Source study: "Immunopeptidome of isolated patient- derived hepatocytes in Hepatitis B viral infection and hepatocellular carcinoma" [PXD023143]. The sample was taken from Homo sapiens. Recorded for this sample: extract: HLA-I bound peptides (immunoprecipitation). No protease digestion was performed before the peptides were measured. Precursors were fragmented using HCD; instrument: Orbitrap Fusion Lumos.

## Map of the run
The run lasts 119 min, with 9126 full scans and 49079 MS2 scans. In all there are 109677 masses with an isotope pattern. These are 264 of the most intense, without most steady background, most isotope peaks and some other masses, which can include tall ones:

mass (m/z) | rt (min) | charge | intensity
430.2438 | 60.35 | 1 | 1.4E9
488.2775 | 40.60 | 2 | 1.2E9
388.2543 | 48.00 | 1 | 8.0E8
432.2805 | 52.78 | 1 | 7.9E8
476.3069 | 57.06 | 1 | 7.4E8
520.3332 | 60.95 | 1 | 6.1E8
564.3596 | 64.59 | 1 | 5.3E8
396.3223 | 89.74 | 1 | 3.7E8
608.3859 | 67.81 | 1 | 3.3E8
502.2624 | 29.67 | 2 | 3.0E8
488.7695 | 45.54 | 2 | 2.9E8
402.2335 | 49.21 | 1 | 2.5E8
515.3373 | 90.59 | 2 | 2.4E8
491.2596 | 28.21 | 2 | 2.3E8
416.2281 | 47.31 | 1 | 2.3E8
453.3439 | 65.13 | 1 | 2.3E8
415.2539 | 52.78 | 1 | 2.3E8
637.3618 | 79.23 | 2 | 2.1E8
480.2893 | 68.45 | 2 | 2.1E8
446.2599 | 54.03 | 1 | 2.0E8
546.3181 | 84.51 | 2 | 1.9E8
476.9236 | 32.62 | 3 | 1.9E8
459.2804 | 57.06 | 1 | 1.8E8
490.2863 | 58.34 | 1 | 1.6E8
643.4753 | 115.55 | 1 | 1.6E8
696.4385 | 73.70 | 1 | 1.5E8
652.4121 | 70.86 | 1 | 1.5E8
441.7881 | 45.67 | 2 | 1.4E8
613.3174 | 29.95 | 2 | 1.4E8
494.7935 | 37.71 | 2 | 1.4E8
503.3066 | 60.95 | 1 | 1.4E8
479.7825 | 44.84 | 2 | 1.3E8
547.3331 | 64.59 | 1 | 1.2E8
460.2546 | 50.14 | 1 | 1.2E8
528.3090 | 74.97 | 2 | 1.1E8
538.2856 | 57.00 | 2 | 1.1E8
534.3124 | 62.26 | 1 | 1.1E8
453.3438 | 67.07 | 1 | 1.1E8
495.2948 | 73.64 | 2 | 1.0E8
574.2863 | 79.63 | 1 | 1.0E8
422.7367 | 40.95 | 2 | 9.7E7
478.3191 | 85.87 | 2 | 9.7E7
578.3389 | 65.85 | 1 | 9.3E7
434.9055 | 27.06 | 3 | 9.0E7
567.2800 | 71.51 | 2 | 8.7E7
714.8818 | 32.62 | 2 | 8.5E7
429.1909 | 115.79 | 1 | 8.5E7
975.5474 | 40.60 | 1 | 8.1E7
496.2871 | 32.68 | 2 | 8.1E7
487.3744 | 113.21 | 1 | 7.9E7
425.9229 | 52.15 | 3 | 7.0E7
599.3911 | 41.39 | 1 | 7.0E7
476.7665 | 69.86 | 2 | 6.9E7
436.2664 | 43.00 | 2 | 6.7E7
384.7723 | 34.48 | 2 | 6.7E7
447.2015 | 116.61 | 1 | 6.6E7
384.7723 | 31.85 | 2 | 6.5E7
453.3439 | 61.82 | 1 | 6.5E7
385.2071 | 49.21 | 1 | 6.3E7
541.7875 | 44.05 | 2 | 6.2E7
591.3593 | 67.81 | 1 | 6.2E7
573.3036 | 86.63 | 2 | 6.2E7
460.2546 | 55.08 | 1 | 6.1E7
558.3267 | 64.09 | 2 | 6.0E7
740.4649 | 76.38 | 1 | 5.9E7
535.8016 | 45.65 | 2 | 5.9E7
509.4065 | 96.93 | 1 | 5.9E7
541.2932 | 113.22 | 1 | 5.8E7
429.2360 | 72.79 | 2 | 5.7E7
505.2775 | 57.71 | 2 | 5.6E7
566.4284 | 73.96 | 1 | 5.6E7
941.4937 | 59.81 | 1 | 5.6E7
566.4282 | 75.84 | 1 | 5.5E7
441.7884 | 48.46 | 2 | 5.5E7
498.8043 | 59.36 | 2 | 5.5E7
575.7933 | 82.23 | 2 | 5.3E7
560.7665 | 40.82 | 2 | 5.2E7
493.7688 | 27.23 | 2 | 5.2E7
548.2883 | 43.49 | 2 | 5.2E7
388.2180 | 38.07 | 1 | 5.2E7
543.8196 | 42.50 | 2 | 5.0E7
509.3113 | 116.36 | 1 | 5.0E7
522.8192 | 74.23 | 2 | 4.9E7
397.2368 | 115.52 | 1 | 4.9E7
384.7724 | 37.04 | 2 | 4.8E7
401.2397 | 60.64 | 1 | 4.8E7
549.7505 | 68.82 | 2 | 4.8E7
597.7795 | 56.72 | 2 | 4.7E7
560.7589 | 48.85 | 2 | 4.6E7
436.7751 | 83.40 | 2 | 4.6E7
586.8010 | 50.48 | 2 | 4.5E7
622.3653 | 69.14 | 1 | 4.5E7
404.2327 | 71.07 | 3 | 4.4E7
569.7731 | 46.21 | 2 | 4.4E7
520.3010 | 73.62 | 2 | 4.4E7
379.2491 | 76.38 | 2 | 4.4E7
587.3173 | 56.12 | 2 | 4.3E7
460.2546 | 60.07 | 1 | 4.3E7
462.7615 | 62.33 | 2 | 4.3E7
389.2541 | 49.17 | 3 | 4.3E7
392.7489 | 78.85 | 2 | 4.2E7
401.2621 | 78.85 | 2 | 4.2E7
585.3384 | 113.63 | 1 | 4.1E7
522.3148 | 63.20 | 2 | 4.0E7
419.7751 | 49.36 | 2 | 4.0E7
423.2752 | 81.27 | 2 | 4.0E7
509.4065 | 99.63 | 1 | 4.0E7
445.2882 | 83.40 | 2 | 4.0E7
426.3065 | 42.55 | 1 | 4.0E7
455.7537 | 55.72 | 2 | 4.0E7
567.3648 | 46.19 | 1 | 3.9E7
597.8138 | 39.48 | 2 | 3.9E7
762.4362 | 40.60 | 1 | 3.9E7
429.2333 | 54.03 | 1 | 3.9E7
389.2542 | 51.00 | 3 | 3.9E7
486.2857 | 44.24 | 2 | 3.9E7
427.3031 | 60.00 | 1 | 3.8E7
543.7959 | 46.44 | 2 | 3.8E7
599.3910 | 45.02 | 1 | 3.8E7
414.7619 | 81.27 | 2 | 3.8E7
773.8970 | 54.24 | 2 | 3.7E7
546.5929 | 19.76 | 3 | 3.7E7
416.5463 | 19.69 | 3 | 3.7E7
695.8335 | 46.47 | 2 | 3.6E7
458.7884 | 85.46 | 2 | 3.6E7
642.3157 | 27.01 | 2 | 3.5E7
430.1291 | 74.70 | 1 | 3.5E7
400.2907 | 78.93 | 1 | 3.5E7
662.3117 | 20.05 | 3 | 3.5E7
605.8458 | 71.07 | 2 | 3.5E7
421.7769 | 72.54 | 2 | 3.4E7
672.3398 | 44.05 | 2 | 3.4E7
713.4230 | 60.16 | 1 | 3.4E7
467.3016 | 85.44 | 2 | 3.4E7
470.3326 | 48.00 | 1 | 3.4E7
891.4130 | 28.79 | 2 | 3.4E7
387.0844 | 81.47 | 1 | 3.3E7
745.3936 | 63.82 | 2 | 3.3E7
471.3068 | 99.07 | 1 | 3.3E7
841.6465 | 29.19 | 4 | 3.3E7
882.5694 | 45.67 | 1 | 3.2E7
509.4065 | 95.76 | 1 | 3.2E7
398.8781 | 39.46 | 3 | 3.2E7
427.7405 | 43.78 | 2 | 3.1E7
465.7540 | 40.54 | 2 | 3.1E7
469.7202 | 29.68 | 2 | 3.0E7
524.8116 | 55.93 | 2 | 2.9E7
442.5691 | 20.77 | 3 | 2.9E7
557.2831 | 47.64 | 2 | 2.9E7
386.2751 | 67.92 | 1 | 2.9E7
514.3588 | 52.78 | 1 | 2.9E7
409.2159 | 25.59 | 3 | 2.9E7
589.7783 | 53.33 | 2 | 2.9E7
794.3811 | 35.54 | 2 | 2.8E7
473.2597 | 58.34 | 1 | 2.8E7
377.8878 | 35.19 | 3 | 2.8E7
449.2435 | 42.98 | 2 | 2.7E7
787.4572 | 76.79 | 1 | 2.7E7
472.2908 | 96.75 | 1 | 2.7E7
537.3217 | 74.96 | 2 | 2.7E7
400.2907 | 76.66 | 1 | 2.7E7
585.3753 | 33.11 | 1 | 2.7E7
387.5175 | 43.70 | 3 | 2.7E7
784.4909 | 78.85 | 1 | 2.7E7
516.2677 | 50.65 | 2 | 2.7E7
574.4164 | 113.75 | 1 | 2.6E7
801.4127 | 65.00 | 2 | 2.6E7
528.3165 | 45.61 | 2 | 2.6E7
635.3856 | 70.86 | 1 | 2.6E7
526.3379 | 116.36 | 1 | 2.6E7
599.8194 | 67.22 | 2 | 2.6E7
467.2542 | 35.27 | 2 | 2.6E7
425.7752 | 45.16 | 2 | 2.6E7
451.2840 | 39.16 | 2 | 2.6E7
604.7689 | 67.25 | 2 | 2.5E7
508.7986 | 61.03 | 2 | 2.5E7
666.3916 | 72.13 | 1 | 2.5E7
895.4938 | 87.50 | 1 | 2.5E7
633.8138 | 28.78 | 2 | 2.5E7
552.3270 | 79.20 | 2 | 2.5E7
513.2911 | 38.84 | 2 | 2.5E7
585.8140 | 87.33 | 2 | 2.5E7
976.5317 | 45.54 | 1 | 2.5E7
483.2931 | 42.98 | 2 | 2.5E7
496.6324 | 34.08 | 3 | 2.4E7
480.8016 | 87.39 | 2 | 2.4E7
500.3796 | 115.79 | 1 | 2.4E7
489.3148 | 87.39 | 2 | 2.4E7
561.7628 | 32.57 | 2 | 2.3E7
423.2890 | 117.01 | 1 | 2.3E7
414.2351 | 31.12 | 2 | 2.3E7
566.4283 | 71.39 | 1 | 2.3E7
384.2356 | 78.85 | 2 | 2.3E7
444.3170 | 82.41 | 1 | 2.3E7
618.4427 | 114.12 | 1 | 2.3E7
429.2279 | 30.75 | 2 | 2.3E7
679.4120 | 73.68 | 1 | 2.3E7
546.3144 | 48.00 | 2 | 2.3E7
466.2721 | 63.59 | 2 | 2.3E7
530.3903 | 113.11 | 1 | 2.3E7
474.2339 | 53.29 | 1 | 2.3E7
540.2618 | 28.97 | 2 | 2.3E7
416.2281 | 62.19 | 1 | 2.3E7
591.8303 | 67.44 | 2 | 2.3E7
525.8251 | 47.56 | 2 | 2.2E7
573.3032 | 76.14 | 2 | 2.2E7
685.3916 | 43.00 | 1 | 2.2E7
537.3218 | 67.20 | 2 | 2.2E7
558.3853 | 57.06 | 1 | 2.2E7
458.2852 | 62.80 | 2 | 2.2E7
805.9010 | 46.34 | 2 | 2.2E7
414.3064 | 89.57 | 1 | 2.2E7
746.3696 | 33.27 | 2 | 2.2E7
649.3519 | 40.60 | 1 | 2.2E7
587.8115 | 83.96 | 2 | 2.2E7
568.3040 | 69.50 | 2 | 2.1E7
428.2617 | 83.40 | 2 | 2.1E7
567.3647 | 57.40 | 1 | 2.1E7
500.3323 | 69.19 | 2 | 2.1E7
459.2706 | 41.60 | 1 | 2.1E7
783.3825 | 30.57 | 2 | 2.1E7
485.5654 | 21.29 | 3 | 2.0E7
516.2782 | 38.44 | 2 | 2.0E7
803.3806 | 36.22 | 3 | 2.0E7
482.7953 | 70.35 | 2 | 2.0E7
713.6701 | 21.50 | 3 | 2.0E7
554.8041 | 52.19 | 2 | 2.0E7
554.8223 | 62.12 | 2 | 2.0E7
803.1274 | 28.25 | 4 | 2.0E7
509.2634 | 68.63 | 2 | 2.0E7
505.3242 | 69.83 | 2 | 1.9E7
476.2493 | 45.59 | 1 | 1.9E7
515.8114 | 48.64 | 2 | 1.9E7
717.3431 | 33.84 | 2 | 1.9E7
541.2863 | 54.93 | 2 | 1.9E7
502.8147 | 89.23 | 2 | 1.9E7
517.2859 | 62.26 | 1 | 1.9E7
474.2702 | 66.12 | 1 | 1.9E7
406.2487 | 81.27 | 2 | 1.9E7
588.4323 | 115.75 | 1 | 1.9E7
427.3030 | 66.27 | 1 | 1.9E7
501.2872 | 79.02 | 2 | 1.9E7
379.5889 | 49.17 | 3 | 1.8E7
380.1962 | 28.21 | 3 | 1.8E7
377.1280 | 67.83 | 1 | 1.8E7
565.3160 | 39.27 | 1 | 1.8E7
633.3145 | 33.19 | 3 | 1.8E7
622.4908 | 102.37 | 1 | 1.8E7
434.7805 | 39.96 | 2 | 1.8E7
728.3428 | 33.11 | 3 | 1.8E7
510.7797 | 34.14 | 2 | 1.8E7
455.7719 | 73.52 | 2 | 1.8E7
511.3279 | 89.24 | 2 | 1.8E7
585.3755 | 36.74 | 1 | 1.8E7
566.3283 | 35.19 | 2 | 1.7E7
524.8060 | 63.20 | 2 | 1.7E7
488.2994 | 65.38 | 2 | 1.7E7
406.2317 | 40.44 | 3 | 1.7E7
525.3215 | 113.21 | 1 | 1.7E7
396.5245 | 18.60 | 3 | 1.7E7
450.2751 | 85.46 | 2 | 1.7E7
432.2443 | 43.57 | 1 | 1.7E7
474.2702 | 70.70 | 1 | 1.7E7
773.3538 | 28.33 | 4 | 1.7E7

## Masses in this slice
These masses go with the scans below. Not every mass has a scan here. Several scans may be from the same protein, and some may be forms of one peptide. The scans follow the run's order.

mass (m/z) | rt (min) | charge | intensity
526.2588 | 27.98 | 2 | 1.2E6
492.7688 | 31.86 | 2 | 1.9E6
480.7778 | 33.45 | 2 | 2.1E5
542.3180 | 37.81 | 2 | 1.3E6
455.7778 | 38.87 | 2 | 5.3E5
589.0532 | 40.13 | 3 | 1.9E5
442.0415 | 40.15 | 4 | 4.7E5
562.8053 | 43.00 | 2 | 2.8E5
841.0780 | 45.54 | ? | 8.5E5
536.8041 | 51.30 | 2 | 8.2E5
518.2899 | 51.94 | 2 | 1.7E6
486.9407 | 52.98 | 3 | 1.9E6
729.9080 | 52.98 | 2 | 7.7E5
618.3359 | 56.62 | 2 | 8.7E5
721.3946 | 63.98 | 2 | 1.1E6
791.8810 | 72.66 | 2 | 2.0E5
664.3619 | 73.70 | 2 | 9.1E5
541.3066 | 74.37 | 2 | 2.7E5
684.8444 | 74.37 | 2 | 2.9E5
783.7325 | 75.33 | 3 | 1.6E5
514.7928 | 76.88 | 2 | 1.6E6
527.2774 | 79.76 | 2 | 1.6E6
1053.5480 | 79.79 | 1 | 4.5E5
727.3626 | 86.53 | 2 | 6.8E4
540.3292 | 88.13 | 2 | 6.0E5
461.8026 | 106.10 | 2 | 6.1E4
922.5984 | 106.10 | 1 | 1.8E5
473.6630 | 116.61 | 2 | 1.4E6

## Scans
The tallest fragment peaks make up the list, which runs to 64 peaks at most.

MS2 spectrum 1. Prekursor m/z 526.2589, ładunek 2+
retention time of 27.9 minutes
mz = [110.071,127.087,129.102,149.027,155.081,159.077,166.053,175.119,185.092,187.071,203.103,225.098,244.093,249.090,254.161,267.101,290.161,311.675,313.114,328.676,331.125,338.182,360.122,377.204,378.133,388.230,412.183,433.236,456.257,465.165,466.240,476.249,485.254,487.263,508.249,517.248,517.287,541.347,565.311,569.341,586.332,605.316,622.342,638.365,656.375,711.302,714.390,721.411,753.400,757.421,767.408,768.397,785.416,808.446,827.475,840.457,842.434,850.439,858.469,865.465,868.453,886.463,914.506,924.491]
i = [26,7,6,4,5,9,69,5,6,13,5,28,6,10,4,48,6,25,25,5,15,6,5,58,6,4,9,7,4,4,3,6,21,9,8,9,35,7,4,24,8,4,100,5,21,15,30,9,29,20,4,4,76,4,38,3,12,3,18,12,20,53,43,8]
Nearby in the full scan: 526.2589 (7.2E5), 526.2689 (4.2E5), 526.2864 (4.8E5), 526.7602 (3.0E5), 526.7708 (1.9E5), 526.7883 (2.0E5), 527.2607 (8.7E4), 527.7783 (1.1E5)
Suggested sequence: RPTTLSETM[+15.9949]
Reliability: very strong, 99%
Close rivals: n/a
Identified fragments: y1 (166.053) | y2-CH4SO (203.103) | y2-H2O (249.090) | b2 (254.161) | y2 (267.101) | b3-NH3 (338.182) | y3-H2O (378.133) | b4 (456.257) | y4-H2O (465.165) | p-H2O++ (517.248) | a5 (541.347) | b5 (569.341) | b6-H2O (638.365) | b6 (656.375) | a7 (757.421) | b7-H2O (767.408) | b7 (785.416) | a8 (858.469) | b8-H2O (868.453) | b8 (886.463)
Likely interfering peptide: DAGSVPHVNR, 2+, precursor 526.27. Ions: y1 (175.119) | b2 (187.071) | b3 (244.093) | b4 (331.125) | y3 (388.230) | y5 (622.342) | y6 (721.411) | y7 (808.446) | y8 (865.465)

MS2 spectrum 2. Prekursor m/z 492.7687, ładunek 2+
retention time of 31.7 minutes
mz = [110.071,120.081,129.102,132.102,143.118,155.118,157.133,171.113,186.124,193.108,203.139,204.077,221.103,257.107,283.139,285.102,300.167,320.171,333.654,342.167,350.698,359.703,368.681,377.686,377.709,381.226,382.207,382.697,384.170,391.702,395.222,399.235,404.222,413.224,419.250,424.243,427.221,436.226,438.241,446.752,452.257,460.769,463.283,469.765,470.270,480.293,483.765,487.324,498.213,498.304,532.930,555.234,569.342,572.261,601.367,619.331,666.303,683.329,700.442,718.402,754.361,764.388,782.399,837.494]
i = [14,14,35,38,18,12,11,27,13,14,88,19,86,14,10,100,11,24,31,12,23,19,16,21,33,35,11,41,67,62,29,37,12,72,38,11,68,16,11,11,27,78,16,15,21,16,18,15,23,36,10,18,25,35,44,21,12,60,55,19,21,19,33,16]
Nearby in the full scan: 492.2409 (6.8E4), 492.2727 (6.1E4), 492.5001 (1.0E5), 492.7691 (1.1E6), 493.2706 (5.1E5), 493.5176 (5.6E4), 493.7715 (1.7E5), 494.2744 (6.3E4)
Suggested sequence: M[+15.9949]HVNGKVAL
Reliability: very strong, 99%
Close rivals: n/a
Identified fragments: imm H (110.071) | y1 (132.102) | internal-VA-CO (143.118) | internal-VA (171.113) | internal-GK (186.124) | y2 (203.139) | b2-CH4SO (221.103) | a2 (257.107) | b2 (285.102) | internal-NGK (300.167) | b3-CH4SO (320.171) | b6-NH3++ (333.654) | b6++ (342.167) | b7-H2O++ (382.697) | b3 (384.170) | b7++ (391.702) | internal-VNGK (399.235) | y8++ (419.250) | b8++ (427.221) | p-CH4SO++ (460.769) | p-H2O++ (483.765) | y5 (487.324) | b4 (498.213) | b5 (555.234) | y6 (601.367) | b6-CH4SO (619.331) | b6-NH3 (666.303) | b6 (683.329) | y7 (700.442) | b7-CH4SO (718.402) | b7-H2O (764.388) | b7 (782.399) | y8 (837.494)

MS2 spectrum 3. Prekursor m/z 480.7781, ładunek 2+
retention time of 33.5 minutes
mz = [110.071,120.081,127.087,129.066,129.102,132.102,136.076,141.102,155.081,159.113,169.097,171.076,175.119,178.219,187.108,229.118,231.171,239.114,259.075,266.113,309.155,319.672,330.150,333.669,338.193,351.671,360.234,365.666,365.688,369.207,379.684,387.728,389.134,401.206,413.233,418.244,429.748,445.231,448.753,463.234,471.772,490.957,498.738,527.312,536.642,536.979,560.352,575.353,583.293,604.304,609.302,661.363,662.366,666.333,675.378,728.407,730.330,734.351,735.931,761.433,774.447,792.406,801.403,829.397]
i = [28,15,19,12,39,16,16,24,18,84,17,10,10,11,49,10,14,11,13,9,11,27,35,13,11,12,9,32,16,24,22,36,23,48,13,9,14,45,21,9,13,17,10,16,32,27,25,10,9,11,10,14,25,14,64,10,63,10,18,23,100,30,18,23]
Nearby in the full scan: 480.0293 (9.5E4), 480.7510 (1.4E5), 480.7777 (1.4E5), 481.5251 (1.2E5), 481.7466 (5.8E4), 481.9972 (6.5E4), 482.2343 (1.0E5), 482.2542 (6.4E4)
Suggested sequence: SVVDSIGKR
Reliability: very strong, 99%
Close rivals: n/a
Identified fragments: a2 (159.113) | b2-H2O (169.097) | y1 (175.119) | b2 (187.108) | y6++ (338.193) | y3 (360.234) | y7++ (387.728) | b4 (401.206) | p-H2O++ (471.772) | y5 (560.352) | y6 (675.378) | y7 (774.447)
Likely interfering peptide: APSRNGM[+15.9949]VL, 2+, precursor 480.75. Ions: y1 (132.102) | y2 (231.171) | b6 (583.293) | b7 (730.330) | y7 (792.406) | b8 (829.397)

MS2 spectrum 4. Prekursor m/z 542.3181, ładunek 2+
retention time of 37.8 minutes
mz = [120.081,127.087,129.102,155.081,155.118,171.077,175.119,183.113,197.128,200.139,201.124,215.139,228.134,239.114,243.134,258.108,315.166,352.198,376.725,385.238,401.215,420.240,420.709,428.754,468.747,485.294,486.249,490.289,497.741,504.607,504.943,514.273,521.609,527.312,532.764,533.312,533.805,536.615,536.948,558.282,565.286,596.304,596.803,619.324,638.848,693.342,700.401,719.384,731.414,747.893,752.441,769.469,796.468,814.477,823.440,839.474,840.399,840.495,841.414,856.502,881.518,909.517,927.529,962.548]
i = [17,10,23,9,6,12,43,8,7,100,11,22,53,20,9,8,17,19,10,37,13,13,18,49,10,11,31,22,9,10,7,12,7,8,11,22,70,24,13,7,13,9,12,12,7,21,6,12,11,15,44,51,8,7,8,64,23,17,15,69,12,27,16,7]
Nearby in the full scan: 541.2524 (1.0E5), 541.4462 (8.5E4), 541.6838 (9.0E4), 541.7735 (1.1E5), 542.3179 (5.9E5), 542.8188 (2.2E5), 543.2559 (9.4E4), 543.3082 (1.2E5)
Suggested sequence: NISPLVRER
Reliability: very strong, 99%
Close rivals: n/a
Identified fragments: y1 (175.119) | internal-IS-H2O (183.113) | a2 (200.139) | internal-IS (201.124) | b2 (228.134) | b3 (315.166) | y6-NH3++ (376.725) | y6++ (385.238) | y7-NH3++ (420.240) | y7++ (428.754) | y8++ (485.294) | p-H2O++ (533.312) | p-NH3++ (533.805) | y6-NH3 (752.441) | y6 (769.469) | y7-NH3 (839.474) | y7 (856.502) | a8 (881.518) | b8 (909.517)

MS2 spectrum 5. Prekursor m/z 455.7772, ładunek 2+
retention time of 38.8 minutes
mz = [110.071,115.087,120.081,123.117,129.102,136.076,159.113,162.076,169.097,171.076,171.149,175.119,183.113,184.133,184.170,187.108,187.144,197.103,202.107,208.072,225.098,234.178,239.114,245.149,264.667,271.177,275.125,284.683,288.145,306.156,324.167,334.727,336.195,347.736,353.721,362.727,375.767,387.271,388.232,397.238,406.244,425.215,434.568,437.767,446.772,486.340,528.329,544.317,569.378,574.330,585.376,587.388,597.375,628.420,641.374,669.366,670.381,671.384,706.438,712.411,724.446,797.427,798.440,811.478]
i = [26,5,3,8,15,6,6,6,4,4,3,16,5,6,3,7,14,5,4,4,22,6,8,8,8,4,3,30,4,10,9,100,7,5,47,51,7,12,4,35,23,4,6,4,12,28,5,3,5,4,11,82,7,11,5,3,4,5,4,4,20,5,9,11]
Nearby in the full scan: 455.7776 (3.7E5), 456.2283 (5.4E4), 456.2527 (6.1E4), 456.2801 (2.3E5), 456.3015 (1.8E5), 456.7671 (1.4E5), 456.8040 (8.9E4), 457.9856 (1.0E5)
Suggested sequence: VSHTVVLR
Reliability: very strong, 99%
Close rivals: n/a
Identified fragments: imm H (110.071) | a2 (159.113) | b2-H2O (169.097) | y1 (175.119) | b2 (187.108) | internal-SH-CO (197.103) | internal-SH (225.098) | internal-HT (239.114) | y2-NH3 (271.177) | b3-H2O (306.156) | b3 (324.167) | y6-H2O++ (353.721) | y6++ (362.727) | y3 (387.271) | y7-H2O++ (397.238) | y7++ (406.244) | b4 (425.215) | p-H2O++ (446.772) | y4 (486.340) | y5-H2O (569.378) | y5 (587.388) | y6-H2O (706.438) | y6 (724.446) | y7 (811.478)

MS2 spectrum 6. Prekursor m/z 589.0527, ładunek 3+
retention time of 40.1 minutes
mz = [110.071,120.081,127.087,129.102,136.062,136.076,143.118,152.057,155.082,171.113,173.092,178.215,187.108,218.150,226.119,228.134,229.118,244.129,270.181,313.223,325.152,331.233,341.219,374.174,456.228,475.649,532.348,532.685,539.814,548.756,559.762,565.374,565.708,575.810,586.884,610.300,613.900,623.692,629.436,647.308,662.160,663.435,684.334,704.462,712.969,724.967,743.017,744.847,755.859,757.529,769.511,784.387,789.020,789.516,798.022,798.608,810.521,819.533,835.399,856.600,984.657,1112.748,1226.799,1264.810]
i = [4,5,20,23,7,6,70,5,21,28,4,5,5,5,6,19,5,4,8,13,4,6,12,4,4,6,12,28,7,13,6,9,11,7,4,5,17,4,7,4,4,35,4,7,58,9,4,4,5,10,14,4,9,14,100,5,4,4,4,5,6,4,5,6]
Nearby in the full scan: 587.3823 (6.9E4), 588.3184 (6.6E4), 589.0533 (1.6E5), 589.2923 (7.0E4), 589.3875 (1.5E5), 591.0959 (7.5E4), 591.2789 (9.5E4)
Suggested sequence: AVGIVVNKQVKGKILAK
Reliability: very strong, 99%
Close rivals: n/a
Identified fragments: y1-H2O (129.102) | a2 (143.118) | b2 (171.113) | y2 (218.150) | b3 (228.134) | internal-VGI (270.181) | y3-H2O (313.223) | y3 (331.233) | b4 (341.219) | y15+++ (532.348) | y16+++ (565.374) | y16+++ iso1 (565.708) | y11++ (613.900) | y6 (629.436) | y12++ (663.435) | y13-NH3++ (704.462) | y13++ (712.969) | y7 (757.529) | y14++ (769.511) | y15-NH3++ (789.516) | y15++ (798.022) | y8 (856.600) | y9 (984.657) | y10 (1112.748) | y11 (1226.799)

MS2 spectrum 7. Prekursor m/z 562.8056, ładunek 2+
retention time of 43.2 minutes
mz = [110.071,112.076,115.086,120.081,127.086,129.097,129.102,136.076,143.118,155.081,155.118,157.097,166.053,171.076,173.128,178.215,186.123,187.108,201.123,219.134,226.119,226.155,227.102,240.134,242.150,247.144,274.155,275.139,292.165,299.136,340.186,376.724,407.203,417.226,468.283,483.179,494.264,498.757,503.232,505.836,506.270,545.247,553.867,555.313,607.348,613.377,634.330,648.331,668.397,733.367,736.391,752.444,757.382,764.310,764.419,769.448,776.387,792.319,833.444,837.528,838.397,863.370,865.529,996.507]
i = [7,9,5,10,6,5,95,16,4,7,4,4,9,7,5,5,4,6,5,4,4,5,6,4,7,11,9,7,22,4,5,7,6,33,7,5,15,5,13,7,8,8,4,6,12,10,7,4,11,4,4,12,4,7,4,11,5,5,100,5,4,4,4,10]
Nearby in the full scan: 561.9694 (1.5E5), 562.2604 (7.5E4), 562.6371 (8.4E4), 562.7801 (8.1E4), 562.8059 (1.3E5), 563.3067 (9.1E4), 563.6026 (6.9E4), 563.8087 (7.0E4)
Suggested sequence: KYPEIKSLM[+15.9949]
Reliability: very strong, 99%
Close rivals: n/a
Identified fragments: imm Y (136.076) | y1 (166.053) | b2-H2O (274.155) | b2-NH3 (275.139) | b2 (292.165) | internal-PEI (340.186) | y7++ (417.226) | internal-PEIK (468.283) | y4 (494.264) | y8++ (498.757) | internal-PEIKS (555.313) | y5 (607.348) | internal-PEIKSL (668.397) | y6 (736.391) | y7-CH4SO (769.448) | y7 (833.444) | y8 (996.507)

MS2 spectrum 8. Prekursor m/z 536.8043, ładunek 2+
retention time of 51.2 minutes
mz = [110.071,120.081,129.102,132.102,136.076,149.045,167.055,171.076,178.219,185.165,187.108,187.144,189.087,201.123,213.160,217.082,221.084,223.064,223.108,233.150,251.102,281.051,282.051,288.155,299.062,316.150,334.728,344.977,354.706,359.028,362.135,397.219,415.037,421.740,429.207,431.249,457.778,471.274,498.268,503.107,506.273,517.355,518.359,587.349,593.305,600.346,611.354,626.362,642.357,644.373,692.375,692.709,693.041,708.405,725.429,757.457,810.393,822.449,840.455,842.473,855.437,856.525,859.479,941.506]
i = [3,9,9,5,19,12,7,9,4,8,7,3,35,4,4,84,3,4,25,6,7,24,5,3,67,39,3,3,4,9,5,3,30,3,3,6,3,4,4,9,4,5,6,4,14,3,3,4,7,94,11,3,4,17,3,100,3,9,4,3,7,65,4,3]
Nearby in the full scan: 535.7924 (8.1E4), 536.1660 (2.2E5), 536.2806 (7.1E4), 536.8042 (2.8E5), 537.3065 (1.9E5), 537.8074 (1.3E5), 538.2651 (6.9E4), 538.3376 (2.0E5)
Suggested sequence: SEVLGRPTTL
Reliability: very strong, 99%
Close rivals: n/a
Identified fragments: y1 (132.102) | internal-VL-CO (185.165) | a2 (189.087) | internal-VL (213.160) | b2 (217.082) | y2 (233.150) | a3 (288.155) | b3 (316.150) | y4 (431.249) | y5 (587.349) | y6-H2O (626.362) | b6 (642.357) | y6 (644.373) | y7 (757.457) | b8-H2O (822.449) | b8 (840.455) | y8 (856.525) | b9 (941.506)

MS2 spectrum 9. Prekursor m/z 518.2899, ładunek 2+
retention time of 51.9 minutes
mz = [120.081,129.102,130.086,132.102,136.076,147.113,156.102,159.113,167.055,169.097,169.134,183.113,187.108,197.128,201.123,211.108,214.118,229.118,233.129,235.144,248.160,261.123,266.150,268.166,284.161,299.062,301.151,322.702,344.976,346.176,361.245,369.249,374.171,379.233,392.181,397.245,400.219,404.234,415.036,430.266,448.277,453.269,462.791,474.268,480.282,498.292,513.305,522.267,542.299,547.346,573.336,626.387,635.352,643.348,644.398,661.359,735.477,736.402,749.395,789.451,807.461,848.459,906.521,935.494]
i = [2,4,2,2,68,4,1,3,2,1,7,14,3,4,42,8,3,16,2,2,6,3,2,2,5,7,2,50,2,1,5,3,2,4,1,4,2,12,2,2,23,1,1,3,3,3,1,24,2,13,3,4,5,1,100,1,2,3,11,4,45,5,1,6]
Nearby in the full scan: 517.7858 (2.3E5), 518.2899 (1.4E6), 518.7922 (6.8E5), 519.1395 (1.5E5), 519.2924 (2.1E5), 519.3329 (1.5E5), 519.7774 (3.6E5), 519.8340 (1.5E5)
Suggested sequence: EVYPVSLTK
Reliability: very strong, 99%
Close rivals: n/a
Identified fragments: y1-H2O (129.102) | y1-NH3 (130.086) | imm Y (136.076) | y1 (147.113) | internal-PV-CO (169.134) | internal-PV (197.128) | a2 (201.123) | b2-H2O (211.108) | b2 (229.118) | internal-YP-CO (233.129) | y2 (248.160) | internal-YP (261.123) | internal-PVS-H2O (266.150) | internal-PVS (284.161) | y6++ (322.702) | y3 (361.245) | b3-H2O (374.171) | b3 (392.181) | internal-PVSL (397.245) | y7++ (404.234) | y4-H2O (430.266) | y4 (448.277) | internal-PVSLT (498.292) | y5 (547.346) | y6-H2O (626.387) | y6 (644.398) | y7-H2O (789.451) | y7 (807.461) | y8 (906.521)
Likely interfering peptide: VSVNIPYSR, 2+, precursor 517.79. Ions: b2 (187.108) | b4 (400.219) | b5 (513.305) | y4 (522.267) | y5 (635.352) | y6 (749.395) | y7 (848.459) | y8 (935.494)

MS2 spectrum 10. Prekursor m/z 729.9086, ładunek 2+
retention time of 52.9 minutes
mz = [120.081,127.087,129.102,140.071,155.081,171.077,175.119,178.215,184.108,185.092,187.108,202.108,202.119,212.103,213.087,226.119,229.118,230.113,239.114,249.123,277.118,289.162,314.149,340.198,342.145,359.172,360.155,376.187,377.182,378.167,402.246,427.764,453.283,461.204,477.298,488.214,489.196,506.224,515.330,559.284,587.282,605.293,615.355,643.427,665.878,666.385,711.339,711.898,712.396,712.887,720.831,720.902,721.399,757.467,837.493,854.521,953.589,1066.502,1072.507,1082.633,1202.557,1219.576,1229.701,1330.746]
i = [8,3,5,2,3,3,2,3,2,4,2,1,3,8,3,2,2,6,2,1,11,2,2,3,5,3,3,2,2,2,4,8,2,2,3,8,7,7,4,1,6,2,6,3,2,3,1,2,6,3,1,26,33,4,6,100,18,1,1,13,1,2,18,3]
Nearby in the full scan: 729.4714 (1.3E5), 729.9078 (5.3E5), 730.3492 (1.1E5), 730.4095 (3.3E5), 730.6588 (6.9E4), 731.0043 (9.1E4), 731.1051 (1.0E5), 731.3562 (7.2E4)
Suggested sequence: QTFEVPNKIINR
Reliability: very strong, 99%
Close rivals: n/a
Identified fragments: imm F (120.081) | y1 (175.119) | a2 (202.119) | b2-H2O (212.103) | b2-NH3 (213.087) | internal-EV (229.118) | b2 (230.113) | internal-TF (249.123) | internal-FE (277.118) | y2 (289.162) | internal-PNK (340.198) | b3-H2O (359.172) | b3-NH3 (360.155) | internal-FEV (376.187) | b3 (377.182) | internal-TFE (378.167) | y3 (402.246) | y7++ (427.764) | internal-PNKI (453.283) | y8++ (477.298) | b4-H2O (488.214) | b4-NH3 (489.196) | b4 (506.224) | y4 (515.330) | b5-H2O (587.282) | b5 (605.293) | y10++ (615.355) | y5 (643.427) | y11++ (665.878) | p-H2O++ (720.902) | p-NH3++ (721.399) | y6 (757.467) | y7-NH3 (837.493) | y7 (854.521) | y8 (953.589) | y9 (1082.633) | y10 (1229.701) | y11 (1330.746)

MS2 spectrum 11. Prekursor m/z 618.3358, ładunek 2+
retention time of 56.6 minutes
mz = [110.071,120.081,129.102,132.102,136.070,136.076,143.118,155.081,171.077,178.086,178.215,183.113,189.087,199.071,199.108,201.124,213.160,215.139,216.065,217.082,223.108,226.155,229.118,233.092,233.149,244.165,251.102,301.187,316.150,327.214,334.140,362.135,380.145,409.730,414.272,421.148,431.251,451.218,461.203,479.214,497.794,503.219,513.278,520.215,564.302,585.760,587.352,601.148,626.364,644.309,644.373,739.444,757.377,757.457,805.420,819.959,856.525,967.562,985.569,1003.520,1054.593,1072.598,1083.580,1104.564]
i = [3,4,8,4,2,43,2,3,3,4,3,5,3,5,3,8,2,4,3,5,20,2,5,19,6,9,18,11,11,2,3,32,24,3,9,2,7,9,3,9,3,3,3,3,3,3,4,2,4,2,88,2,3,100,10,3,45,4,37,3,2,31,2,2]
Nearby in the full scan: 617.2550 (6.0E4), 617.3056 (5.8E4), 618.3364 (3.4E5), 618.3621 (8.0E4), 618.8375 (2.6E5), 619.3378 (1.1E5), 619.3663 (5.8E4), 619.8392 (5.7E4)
Compared with scan 8, the neutral mass is about 163.06 Da heavier. The peaks in common include that scan's y1, y2, y4, y5, y6, y7 and y8. Shifted by that mass: scan 8's b2 to 380.145 (b3 here), b3 to 479.214 (b4 here), b6 to 805.420 (b7 here), b8 to 1003.520 (b9 here), b9 to 1104.564 (b10 here).
Suggested sequence: YSEVLGRPTTL
Reliability: very strong, 99%
Close rivals: n/a
Identified fragments: y1 (132.102) | imm Y (136.076) | internal-SE-CO (189.087) | internal-SE-H2O (199.071) | internal-PT (199.108) | internal-EV-CO (201.124) | internal-VL (213.160) | y2-H2O (215.139) | internal-SE (217.082) | a2 (223.108) | internal-EV (229.118) | b2-H2O (233.092) | y2 (233.149) | b2 (251.102) | internal-SEV (316.150) | internal-LGR (327.214) | b3-H2O (362.135) | b3 (380.145) | y4 (431.251) | a4 (451.218) | b4-H2O (461.203) | b4 (479.214) | y5 (587.352) | y6-H2O (626.364) | y6 (644.373) | y7-H2O (739.444) | y7 (757.457) | b7 (805.420) | y8 (856.525) | y9-H2O (967.562) | y9 (985.569) | b9 (1003.520) | y10-H2O (1054.593) | y10 (1072.598) | b10 (1104.564)

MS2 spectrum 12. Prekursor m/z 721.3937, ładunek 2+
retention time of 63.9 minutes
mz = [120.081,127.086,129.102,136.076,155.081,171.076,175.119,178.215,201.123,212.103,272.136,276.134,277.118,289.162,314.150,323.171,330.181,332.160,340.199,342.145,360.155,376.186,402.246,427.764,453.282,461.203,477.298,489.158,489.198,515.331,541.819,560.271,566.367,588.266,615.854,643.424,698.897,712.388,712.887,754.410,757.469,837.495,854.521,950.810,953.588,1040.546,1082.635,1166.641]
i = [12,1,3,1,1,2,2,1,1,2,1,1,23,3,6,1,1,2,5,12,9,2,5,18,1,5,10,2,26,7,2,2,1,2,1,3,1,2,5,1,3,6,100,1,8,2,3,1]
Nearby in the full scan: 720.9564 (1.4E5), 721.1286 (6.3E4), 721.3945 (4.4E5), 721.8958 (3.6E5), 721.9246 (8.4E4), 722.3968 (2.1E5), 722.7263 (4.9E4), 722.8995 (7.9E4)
Compared with scan 10, this peptide measures about 17.03 Da lighter. Recurring here: scan 10's y4, y5, y6, y7, y7++, y8, y8++ and y9. Shifted by that mass: scan 10's b3 to 360.155, b4 to 489.198, b5 to 588.266.
Suggested sequence: [-17.0265]-QTFEVPNKIINR
Reliability: very strong, 99%
Close rivals: n/a
Identified fragments: imm F (120.081) | y1 (175.119) | internal-PN (212.103) | y2-NH3 (272.136) | internal-FE (277.118) | y2 (289.162) | a3 (332.160) | internal-PNK (340.199) | b3-H2O (342.145) | b3 (360.155) | internal-FEV (376.186) | y3 (402.246) | y7++ (427.764) | internal-PNKI (453.282) | a4 (461.203) | y8++ (477.298) | b4 (489.198) | y4 (515.331) | y9++ (541.819) | a5 (560.271) | internal-PNKII (566.367) | b5 (588.266) | y5 (643.424) | p-H2O++ (712.388) | y6 (757.469) | y7-NH3 (837.495) | y7 (854.521) | y8 (953.588) | b9 (1040.546) | y9 (1082.635)

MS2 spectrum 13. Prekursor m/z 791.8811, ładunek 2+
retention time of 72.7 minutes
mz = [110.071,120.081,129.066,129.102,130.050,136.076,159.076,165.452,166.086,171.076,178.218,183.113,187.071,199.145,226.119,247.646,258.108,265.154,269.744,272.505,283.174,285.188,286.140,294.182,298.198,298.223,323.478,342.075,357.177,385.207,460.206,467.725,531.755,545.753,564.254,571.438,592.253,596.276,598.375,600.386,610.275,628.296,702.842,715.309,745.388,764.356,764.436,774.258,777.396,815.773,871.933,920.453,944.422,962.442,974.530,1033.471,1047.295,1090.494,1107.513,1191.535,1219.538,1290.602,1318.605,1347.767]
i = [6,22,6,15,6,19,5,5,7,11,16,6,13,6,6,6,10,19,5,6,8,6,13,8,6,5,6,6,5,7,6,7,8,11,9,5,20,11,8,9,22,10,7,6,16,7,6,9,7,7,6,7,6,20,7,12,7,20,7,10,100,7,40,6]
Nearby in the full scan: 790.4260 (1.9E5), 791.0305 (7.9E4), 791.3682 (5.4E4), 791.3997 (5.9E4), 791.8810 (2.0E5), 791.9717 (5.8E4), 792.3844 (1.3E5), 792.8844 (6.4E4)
Suggested sequence: not identified

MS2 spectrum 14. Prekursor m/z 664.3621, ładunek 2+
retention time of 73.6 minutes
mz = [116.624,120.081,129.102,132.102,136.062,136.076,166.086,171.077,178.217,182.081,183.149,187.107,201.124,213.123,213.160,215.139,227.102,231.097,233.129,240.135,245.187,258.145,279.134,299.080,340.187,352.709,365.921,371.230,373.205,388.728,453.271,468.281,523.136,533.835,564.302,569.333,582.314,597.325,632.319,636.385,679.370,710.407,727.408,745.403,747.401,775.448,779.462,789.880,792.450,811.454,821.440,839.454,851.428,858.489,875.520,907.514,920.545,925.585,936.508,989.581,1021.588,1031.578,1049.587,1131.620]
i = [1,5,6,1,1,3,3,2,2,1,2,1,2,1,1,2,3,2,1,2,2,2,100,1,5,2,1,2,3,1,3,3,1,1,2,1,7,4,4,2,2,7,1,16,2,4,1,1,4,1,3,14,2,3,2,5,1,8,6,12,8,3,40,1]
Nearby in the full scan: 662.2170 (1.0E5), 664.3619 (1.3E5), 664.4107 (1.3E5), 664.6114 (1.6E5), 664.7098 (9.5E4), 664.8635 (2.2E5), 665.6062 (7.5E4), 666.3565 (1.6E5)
Suggested sequence: KEPELLEPIPY
Reliability: very strong, 99%
Close rivals: n/a
Identified fragments: imm Y (136.076) | y1 (182.081) | internal-EP (227.102) | b2-H2O (240.135) | b2 (258.145) | y2 (279.134) | internal-PEL (340.187) | internal-PELL (453.271) | a5 (569.333) | internal-PELLE (582.314) | b5 (597.325) | internal-PELLEP (679.370) | b6 (710.407) | a7 (811.454) | b7-H2O (821.440) | b7 (839.454) | b8 (936.508) | a9 (1021.588) | b9-H2O (1031.578) | b9 (1049.587)

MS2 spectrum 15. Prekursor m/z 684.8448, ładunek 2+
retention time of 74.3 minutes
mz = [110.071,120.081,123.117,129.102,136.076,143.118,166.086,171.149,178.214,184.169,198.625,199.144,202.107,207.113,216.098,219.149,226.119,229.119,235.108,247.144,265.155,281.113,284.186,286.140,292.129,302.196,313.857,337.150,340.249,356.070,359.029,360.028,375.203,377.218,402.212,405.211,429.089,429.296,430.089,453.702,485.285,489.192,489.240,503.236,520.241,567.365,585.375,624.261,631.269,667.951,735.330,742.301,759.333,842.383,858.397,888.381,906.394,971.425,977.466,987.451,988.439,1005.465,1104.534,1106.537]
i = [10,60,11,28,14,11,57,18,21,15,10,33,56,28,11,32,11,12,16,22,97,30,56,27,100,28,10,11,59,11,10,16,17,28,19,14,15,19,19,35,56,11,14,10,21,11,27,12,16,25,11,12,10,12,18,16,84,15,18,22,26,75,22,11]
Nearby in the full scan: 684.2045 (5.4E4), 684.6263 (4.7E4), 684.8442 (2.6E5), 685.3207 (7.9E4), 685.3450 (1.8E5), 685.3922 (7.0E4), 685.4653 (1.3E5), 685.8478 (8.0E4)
Suggested sequence: FVQSSGENGVVVF
Reliability: very strong, 99%
Close rivals: n/a
Identified fragments: imm F (120.081) | y1 (166.086) | a2 (219.149) | b2 (247.144) | y2 (265.155) | b3 (375.203) | b7 (735.330) | b9-H2O (888.381) | b9 (906.394) | y10-NH3 (977.466) | b10-H2O (987.451) | b10-NH3 (988.439) | b10 (1005.465) | b11 (1104.534)

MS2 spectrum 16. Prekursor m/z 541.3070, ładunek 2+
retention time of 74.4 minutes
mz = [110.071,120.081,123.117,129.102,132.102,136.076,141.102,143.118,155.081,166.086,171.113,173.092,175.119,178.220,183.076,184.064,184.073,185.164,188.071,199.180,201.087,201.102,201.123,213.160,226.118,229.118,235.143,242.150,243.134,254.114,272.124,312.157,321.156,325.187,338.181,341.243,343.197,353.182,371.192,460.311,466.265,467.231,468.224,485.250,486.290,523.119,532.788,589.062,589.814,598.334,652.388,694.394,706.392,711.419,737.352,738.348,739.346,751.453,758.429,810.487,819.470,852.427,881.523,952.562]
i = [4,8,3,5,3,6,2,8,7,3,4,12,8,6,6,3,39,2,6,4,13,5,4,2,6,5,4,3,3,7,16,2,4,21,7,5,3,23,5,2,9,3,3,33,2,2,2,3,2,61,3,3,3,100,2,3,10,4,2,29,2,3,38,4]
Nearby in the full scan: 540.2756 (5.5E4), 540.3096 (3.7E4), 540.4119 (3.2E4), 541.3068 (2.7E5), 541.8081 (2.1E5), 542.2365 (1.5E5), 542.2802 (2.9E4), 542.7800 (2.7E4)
Suggested sequence: EAAVLLFYR
Reliability: very strong, 99%
Close rivals: n/a
Identified fragments: imm F (120.081) | imm Y (136.076) | internal-AV-CO (143.118) | internal-AV (171.113) | a2 (173.092) | y1 (175.119) | b2-H2O (183.076) | internal-VL-CO (185.164) | b2 (201.087) | internal-VL (213.160) | internal-AAV (242.150) | b3-H2O (254.114) | b3 (272.124) | y2-NH3 (321.156) | y2 (338.181) | a4 (343.197) | b4-H2O (353.182) | b4 (371.192) | b5-H2O (466.265) | y3-NH3 (468.224) | y3 (485.250) | p-NH3++ (532.788) | y4 (598.334) | y5-NH3 (694.394) | y5 (711.419) | y6 (810.487) | y7 (881.523) | y8 (952.562)

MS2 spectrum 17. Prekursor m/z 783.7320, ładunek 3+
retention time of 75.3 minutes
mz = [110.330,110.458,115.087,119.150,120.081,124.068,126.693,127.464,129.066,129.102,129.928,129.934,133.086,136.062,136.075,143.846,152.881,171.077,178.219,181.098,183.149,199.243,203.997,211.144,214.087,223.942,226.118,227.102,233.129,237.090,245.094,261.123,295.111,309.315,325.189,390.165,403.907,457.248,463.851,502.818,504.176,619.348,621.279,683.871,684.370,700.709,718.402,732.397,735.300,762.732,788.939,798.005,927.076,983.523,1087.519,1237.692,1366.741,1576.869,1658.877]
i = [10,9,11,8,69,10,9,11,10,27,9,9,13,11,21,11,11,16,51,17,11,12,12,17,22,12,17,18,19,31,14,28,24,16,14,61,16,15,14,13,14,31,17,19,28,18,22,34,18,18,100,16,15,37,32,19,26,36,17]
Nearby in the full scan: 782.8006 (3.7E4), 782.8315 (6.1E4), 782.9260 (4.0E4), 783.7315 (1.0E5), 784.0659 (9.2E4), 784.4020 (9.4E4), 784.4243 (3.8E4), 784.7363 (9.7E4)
Suggested sequence: VRTNGKEPELLEPIPYEFM[+15.9949]A
Reliability: strong, 90%
Close rivals: n/a
Identified fragments: b2-NH3++ (120.081) | imm Y (136.075) | y2 (237.090) | internal-PYE (390.165) | b11++ (619.348) | b12++ (683.871) | b12++ iso1 (684.370) | b13++ (732.397) | b14++ (788.939) | b17++ (983.523) | b11 (1237.692) | b12 (1366.741) | b14 (1576.869)

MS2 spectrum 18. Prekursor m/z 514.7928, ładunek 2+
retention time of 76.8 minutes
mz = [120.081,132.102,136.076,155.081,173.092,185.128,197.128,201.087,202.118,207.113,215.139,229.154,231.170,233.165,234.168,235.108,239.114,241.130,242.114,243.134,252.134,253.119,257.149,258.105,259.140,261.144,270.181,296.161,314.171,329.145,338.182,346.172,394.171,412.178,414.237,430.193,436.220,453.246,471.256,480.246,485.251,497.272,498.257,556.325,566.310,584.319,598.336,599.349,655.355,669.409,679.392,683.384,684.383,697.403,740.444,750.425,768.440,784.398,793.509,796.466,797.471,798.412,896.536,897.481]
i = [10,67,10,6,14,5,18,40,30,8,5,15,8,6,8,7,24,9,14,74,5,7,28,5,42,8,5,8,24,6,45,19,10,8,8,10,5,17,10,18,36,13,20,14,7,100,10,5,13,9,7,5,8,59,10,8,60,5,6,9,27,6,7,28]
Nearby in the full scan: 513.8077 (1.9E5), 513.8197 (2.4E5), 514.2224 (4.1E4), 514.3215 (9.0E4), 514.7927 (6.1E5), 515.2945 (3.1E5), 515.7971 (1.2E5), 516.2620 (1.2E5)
Suggested sequence: THVFVIAEL
Reliability: very strong, 99%
Close rivals: n/a
Identified fragments: imm F (120.081) | y1 (132.102) | internal-AE-CO (173.092) | internal-IA (185.128) | internal-AE (201.087) | b2 (239.114) | y2-H2O (243.134) | y2 (261.144) | y3-H2O (314.171) | b3 (338.182) | b4 (485.251) | a5 (556.325) | b5-H2O (566.310) | b5 (584.319) | a6 (669.409) | b6-H2O (679.392) | b6 (697.403) | a7 (740.444) | b7-H2O (750.425) | b7 (768.440) | b8 (897.481)

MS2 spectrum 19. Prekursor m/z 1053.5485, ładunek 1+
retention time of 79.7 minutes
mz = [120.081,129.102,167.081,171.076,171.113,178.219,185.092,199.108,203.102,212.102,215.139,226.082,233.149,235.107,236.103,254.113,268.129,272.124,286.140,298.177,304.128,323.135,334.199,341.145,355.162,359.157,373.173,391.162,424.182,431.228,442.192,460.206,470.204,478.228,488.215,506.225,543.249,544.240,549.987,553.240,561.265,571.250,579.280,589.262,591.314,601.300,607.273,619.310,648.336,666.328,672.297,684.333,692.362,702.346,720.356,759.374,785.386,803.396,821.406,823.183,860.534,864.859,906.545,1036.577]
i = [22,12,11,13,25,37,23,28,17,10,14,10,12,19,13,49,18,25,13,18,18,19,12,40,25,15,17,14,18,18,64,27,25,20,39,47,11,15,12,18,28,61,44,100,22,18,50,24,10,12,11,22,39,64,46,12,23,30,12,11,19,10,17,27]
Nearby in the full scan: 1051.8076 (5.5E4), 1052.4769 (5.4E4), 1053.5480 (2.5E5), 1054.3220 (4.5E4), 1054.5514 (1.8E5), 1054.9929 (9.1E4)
Suggested sequence: TPSSSFLTTL
Reliability: very strong, 99%
Close rivals: n/a
Identified fragments: imm F (120.081) | a2 (171.113) | b2 (199.108) | y2-H2O (215.139) | y2 (233.149) | internal-PSS-H2O (254.113) | internal-PSS (272.124) | b3 (286.140) | y3 (334.199) | internal-PSSS (359.157) | b4 (373.173) | b5-H2O (442.192) | b5 (460.206) | internal-PSSSF (506.225) | a6 (579.280) | b6-H2O (589.262) | b6 (607.273) | internal-PSSSFL (619.310) | a7 (692.362) | b7-H2O (702.346) | b7 (720.356) | b8-H2O (803.396) | b8 (821.406)

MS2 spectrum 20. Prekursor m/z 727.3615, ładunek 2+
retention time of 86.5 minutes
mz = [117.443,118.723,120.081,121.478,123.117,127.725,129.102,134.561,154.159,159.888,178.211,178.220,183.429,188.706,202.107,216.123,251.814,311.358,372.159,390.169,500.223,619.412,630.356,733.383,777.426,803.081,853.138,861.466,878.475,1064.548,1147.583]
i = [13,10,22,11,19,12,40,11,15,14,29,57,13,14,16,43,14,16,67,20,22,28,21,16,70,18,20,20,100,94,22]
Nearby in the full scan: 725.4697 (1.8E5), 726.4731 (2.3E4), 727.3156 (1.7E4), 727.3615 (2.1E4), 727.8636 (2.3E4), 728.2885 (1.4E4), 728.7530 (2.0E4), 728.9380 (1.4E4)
Suggested sequence: EIM[+15.9949]WTFNDILR
Reliability: strong, 90%
Close rivals: n/a
Identified fragments: imm F (120.081) | b3-H2O (372.159) | b3 (390.169) | y5 (630.356) | y6 (777.426) | y7 (878.475) | y8 (1064.548) | y9-CH4SO (1147.583)

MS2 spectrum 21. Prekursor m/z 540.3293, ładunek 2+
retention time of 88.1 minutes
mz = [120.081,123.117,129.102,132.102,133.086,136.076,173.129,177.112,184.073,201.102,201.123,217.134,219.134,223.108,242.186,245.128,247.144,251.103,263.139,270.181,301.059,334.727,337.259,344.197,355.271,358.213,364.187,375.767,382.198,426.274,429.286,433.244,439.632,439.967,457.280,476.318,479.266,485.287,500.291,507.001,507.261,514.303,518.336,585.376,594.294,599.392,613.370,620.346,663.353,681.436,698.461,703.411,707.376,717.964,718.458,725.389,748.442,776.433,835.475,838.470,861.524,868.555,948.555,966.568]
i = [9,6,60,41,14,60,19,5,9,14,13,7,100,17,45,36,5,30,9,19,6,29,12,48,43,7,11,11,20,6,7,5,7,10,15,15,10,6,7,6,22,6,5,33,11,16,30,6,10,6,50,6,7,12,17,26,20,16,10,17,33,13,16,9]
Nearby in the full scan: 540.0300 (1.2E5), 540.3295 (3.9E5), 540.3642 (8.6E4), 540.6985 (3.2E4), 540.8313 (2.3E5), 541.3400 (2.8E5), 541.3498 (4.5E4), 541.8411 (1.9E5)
Suggested sequence: LKIPFVYSL
Reliability: very strong, 99%
Close rivals: n/a
Identified fragments: imm F (120.081) | y1 (132.102) | imm Y (136.076) | y2-H2O (201.123) | internal-PF-CO (217.134) | y2 (219.134) | internal-YS-CO (223.108) | b2 (242.186) | internal-PF (245.128) | internal-FV (247.144) | internal-YS (251.103) | internal-VY (263.139) | b3-H2O (337.259) | internal-PFV (344.197) | b3 (355.271) | internal-IPF (358.213) | y3-H2O (364.187) | y3 (382.198) | internal-IPFV (457.280) | internal-PFVY (507.261) | internal-PFVYS (594.294) | b5 (599.392) | b6-NH3 (681.436) | b6 (698.461) | y6-H2O (707.376) | y6 (725.389) | y7 (838.470) | b7 (861.524) | b8 (948.555) | y8 (966.568)

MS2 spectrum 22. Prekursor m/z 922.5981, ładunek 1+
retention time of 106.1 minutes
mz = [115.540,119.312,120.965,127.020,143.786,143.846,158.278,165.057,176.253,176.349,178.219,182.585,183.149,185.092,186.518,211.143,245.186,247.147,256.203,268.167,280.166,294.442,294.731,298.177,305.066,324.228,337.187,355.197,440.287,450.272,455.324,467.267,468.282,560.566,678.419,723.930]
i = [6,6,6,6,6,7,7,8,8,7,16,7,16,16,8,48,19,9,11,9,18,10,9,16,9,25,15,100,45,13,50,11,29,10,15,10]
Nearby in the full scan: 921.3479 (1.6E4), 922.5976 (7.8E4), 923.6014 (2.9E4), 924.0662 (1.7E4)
Suggested sequence: PSIGIPLLL
Reliability: very strong, 98%
Close rivals: n/a
Identified fragments: internal-IP-CO (183.149) | b2 (185.092) | internal-IP (211.143) | y2 (245.186) | internal-GIP (268.167) | b3 (298.177) | internal-IPL (324.228) | b4-H2O (337.187) | b4 (355.197) | a5 (440.287) | b5-H2O (450.272) | y4 (455.324) | b5 (468.282) | b7 (678.419)

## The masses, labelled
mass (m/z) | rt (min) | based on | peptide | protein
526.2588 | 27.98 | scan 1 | RPTTLSETM[+15.9949] | UGT2B4 (or a close relative)
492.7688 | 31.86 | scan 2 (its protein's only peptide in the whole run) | M[+15.9949]HVNGKVAL | HPGD (rests on one peptide)
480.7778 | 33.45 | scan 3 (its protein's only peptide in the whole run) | SVVDSIGKR | LONRF3 (rests on one peptide)
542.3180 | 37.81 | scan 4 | NISPLVRER | TNFSF10
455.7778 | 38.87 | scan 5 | VSHTVVLR | SSR2
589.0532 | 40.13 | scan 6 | AVGIVVNKQVKGKILAK | RPL21
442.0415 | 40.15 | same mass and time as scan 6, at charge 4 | AVGIVVNKQVKGKILAK | RPL21
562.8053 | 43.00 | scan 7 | KYPEIKSLM[+15.9949] | DEGS1
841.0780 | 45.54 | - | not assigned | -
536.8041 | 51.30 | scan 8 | SEVLGRPTTL | UGT2B4 (or a close relative)
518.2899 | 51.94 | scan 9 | EVYPVSLTK | UGT2B4
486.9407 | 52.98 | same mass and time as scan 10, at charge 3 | QTFEVPNKIINR | IFI16
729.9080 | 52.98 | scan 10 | QTFEVPNKIINR | IFI16
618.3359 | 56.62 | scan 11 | YSEVLGRPTTL | UGT2B4 (or a close relative)
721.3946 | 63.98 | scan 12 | [-17.0265]-QTFEVPNKIINR | IFI16
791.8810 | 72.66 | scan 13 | not assigned | -
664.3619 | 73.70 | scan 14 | KEPELLEPIPY | RPL21
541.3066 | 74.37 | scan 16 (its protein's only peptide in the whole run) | EAAVLLFYR | ITLN1 (or a close relative) (rests on one peptide)
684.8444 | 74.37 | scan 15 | FVQSSGENGVVVF | UGT2B4 (or a close relative)
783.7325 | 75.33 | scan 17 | VRTNGKEPELLEPIPYEFM[+15.9949]A | RPL21
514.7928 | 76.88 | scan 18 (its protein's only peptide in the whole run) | THVFVIAEL | GTF2H5 (rests on one peptide)
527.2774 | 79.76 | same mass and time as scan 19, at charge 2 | TPSSSFLTTL | IFI16
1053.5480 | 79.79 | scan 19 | TPSSSFLTTL | IFI16
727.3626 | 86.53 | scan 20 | EIM[+15.9949]WTFNDILR | UGT2B4
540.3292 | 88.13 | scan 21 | LKIPFVYSL | UGT2B4
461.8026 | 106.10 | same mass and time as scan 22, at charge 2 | PSIGIPLLL | SSR2
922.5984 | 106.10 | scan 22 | PSIGIPLLL | SSR2
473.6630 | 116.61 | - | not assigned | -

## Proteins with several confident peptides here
- Scans 1, 8, 9, 11, 15, 20 and 21: 7 peptides of UDP-glucuronosyltransferase 2B4 (UGT2B4, P06133). These scans cover residues 75-83, 114-124, 164-172, 236-250 and 295-307 of its 528 residues. 4 of the peptides could also come from a close relative.
- Scans 5 and 22: 2 peptides of Translocon-associated protein subunit beta (SSR2, P43308). These scans cover residues 89-96 and 159-167 of its 183 residues.
- Scans 6, 14 and 17: 3 peptides of Large ribosomal subunit protein eL21 (RPL21, P46778). These scans cover residues 71-87 and 141-160 of its 160 residues.
- Scans 10, 12 and 19: 2 peptides of Gamma-interferon-inducible protein 16 (IFI16, Q16666). These scans cover residues 286-297 and 547-556 of its 785 residues.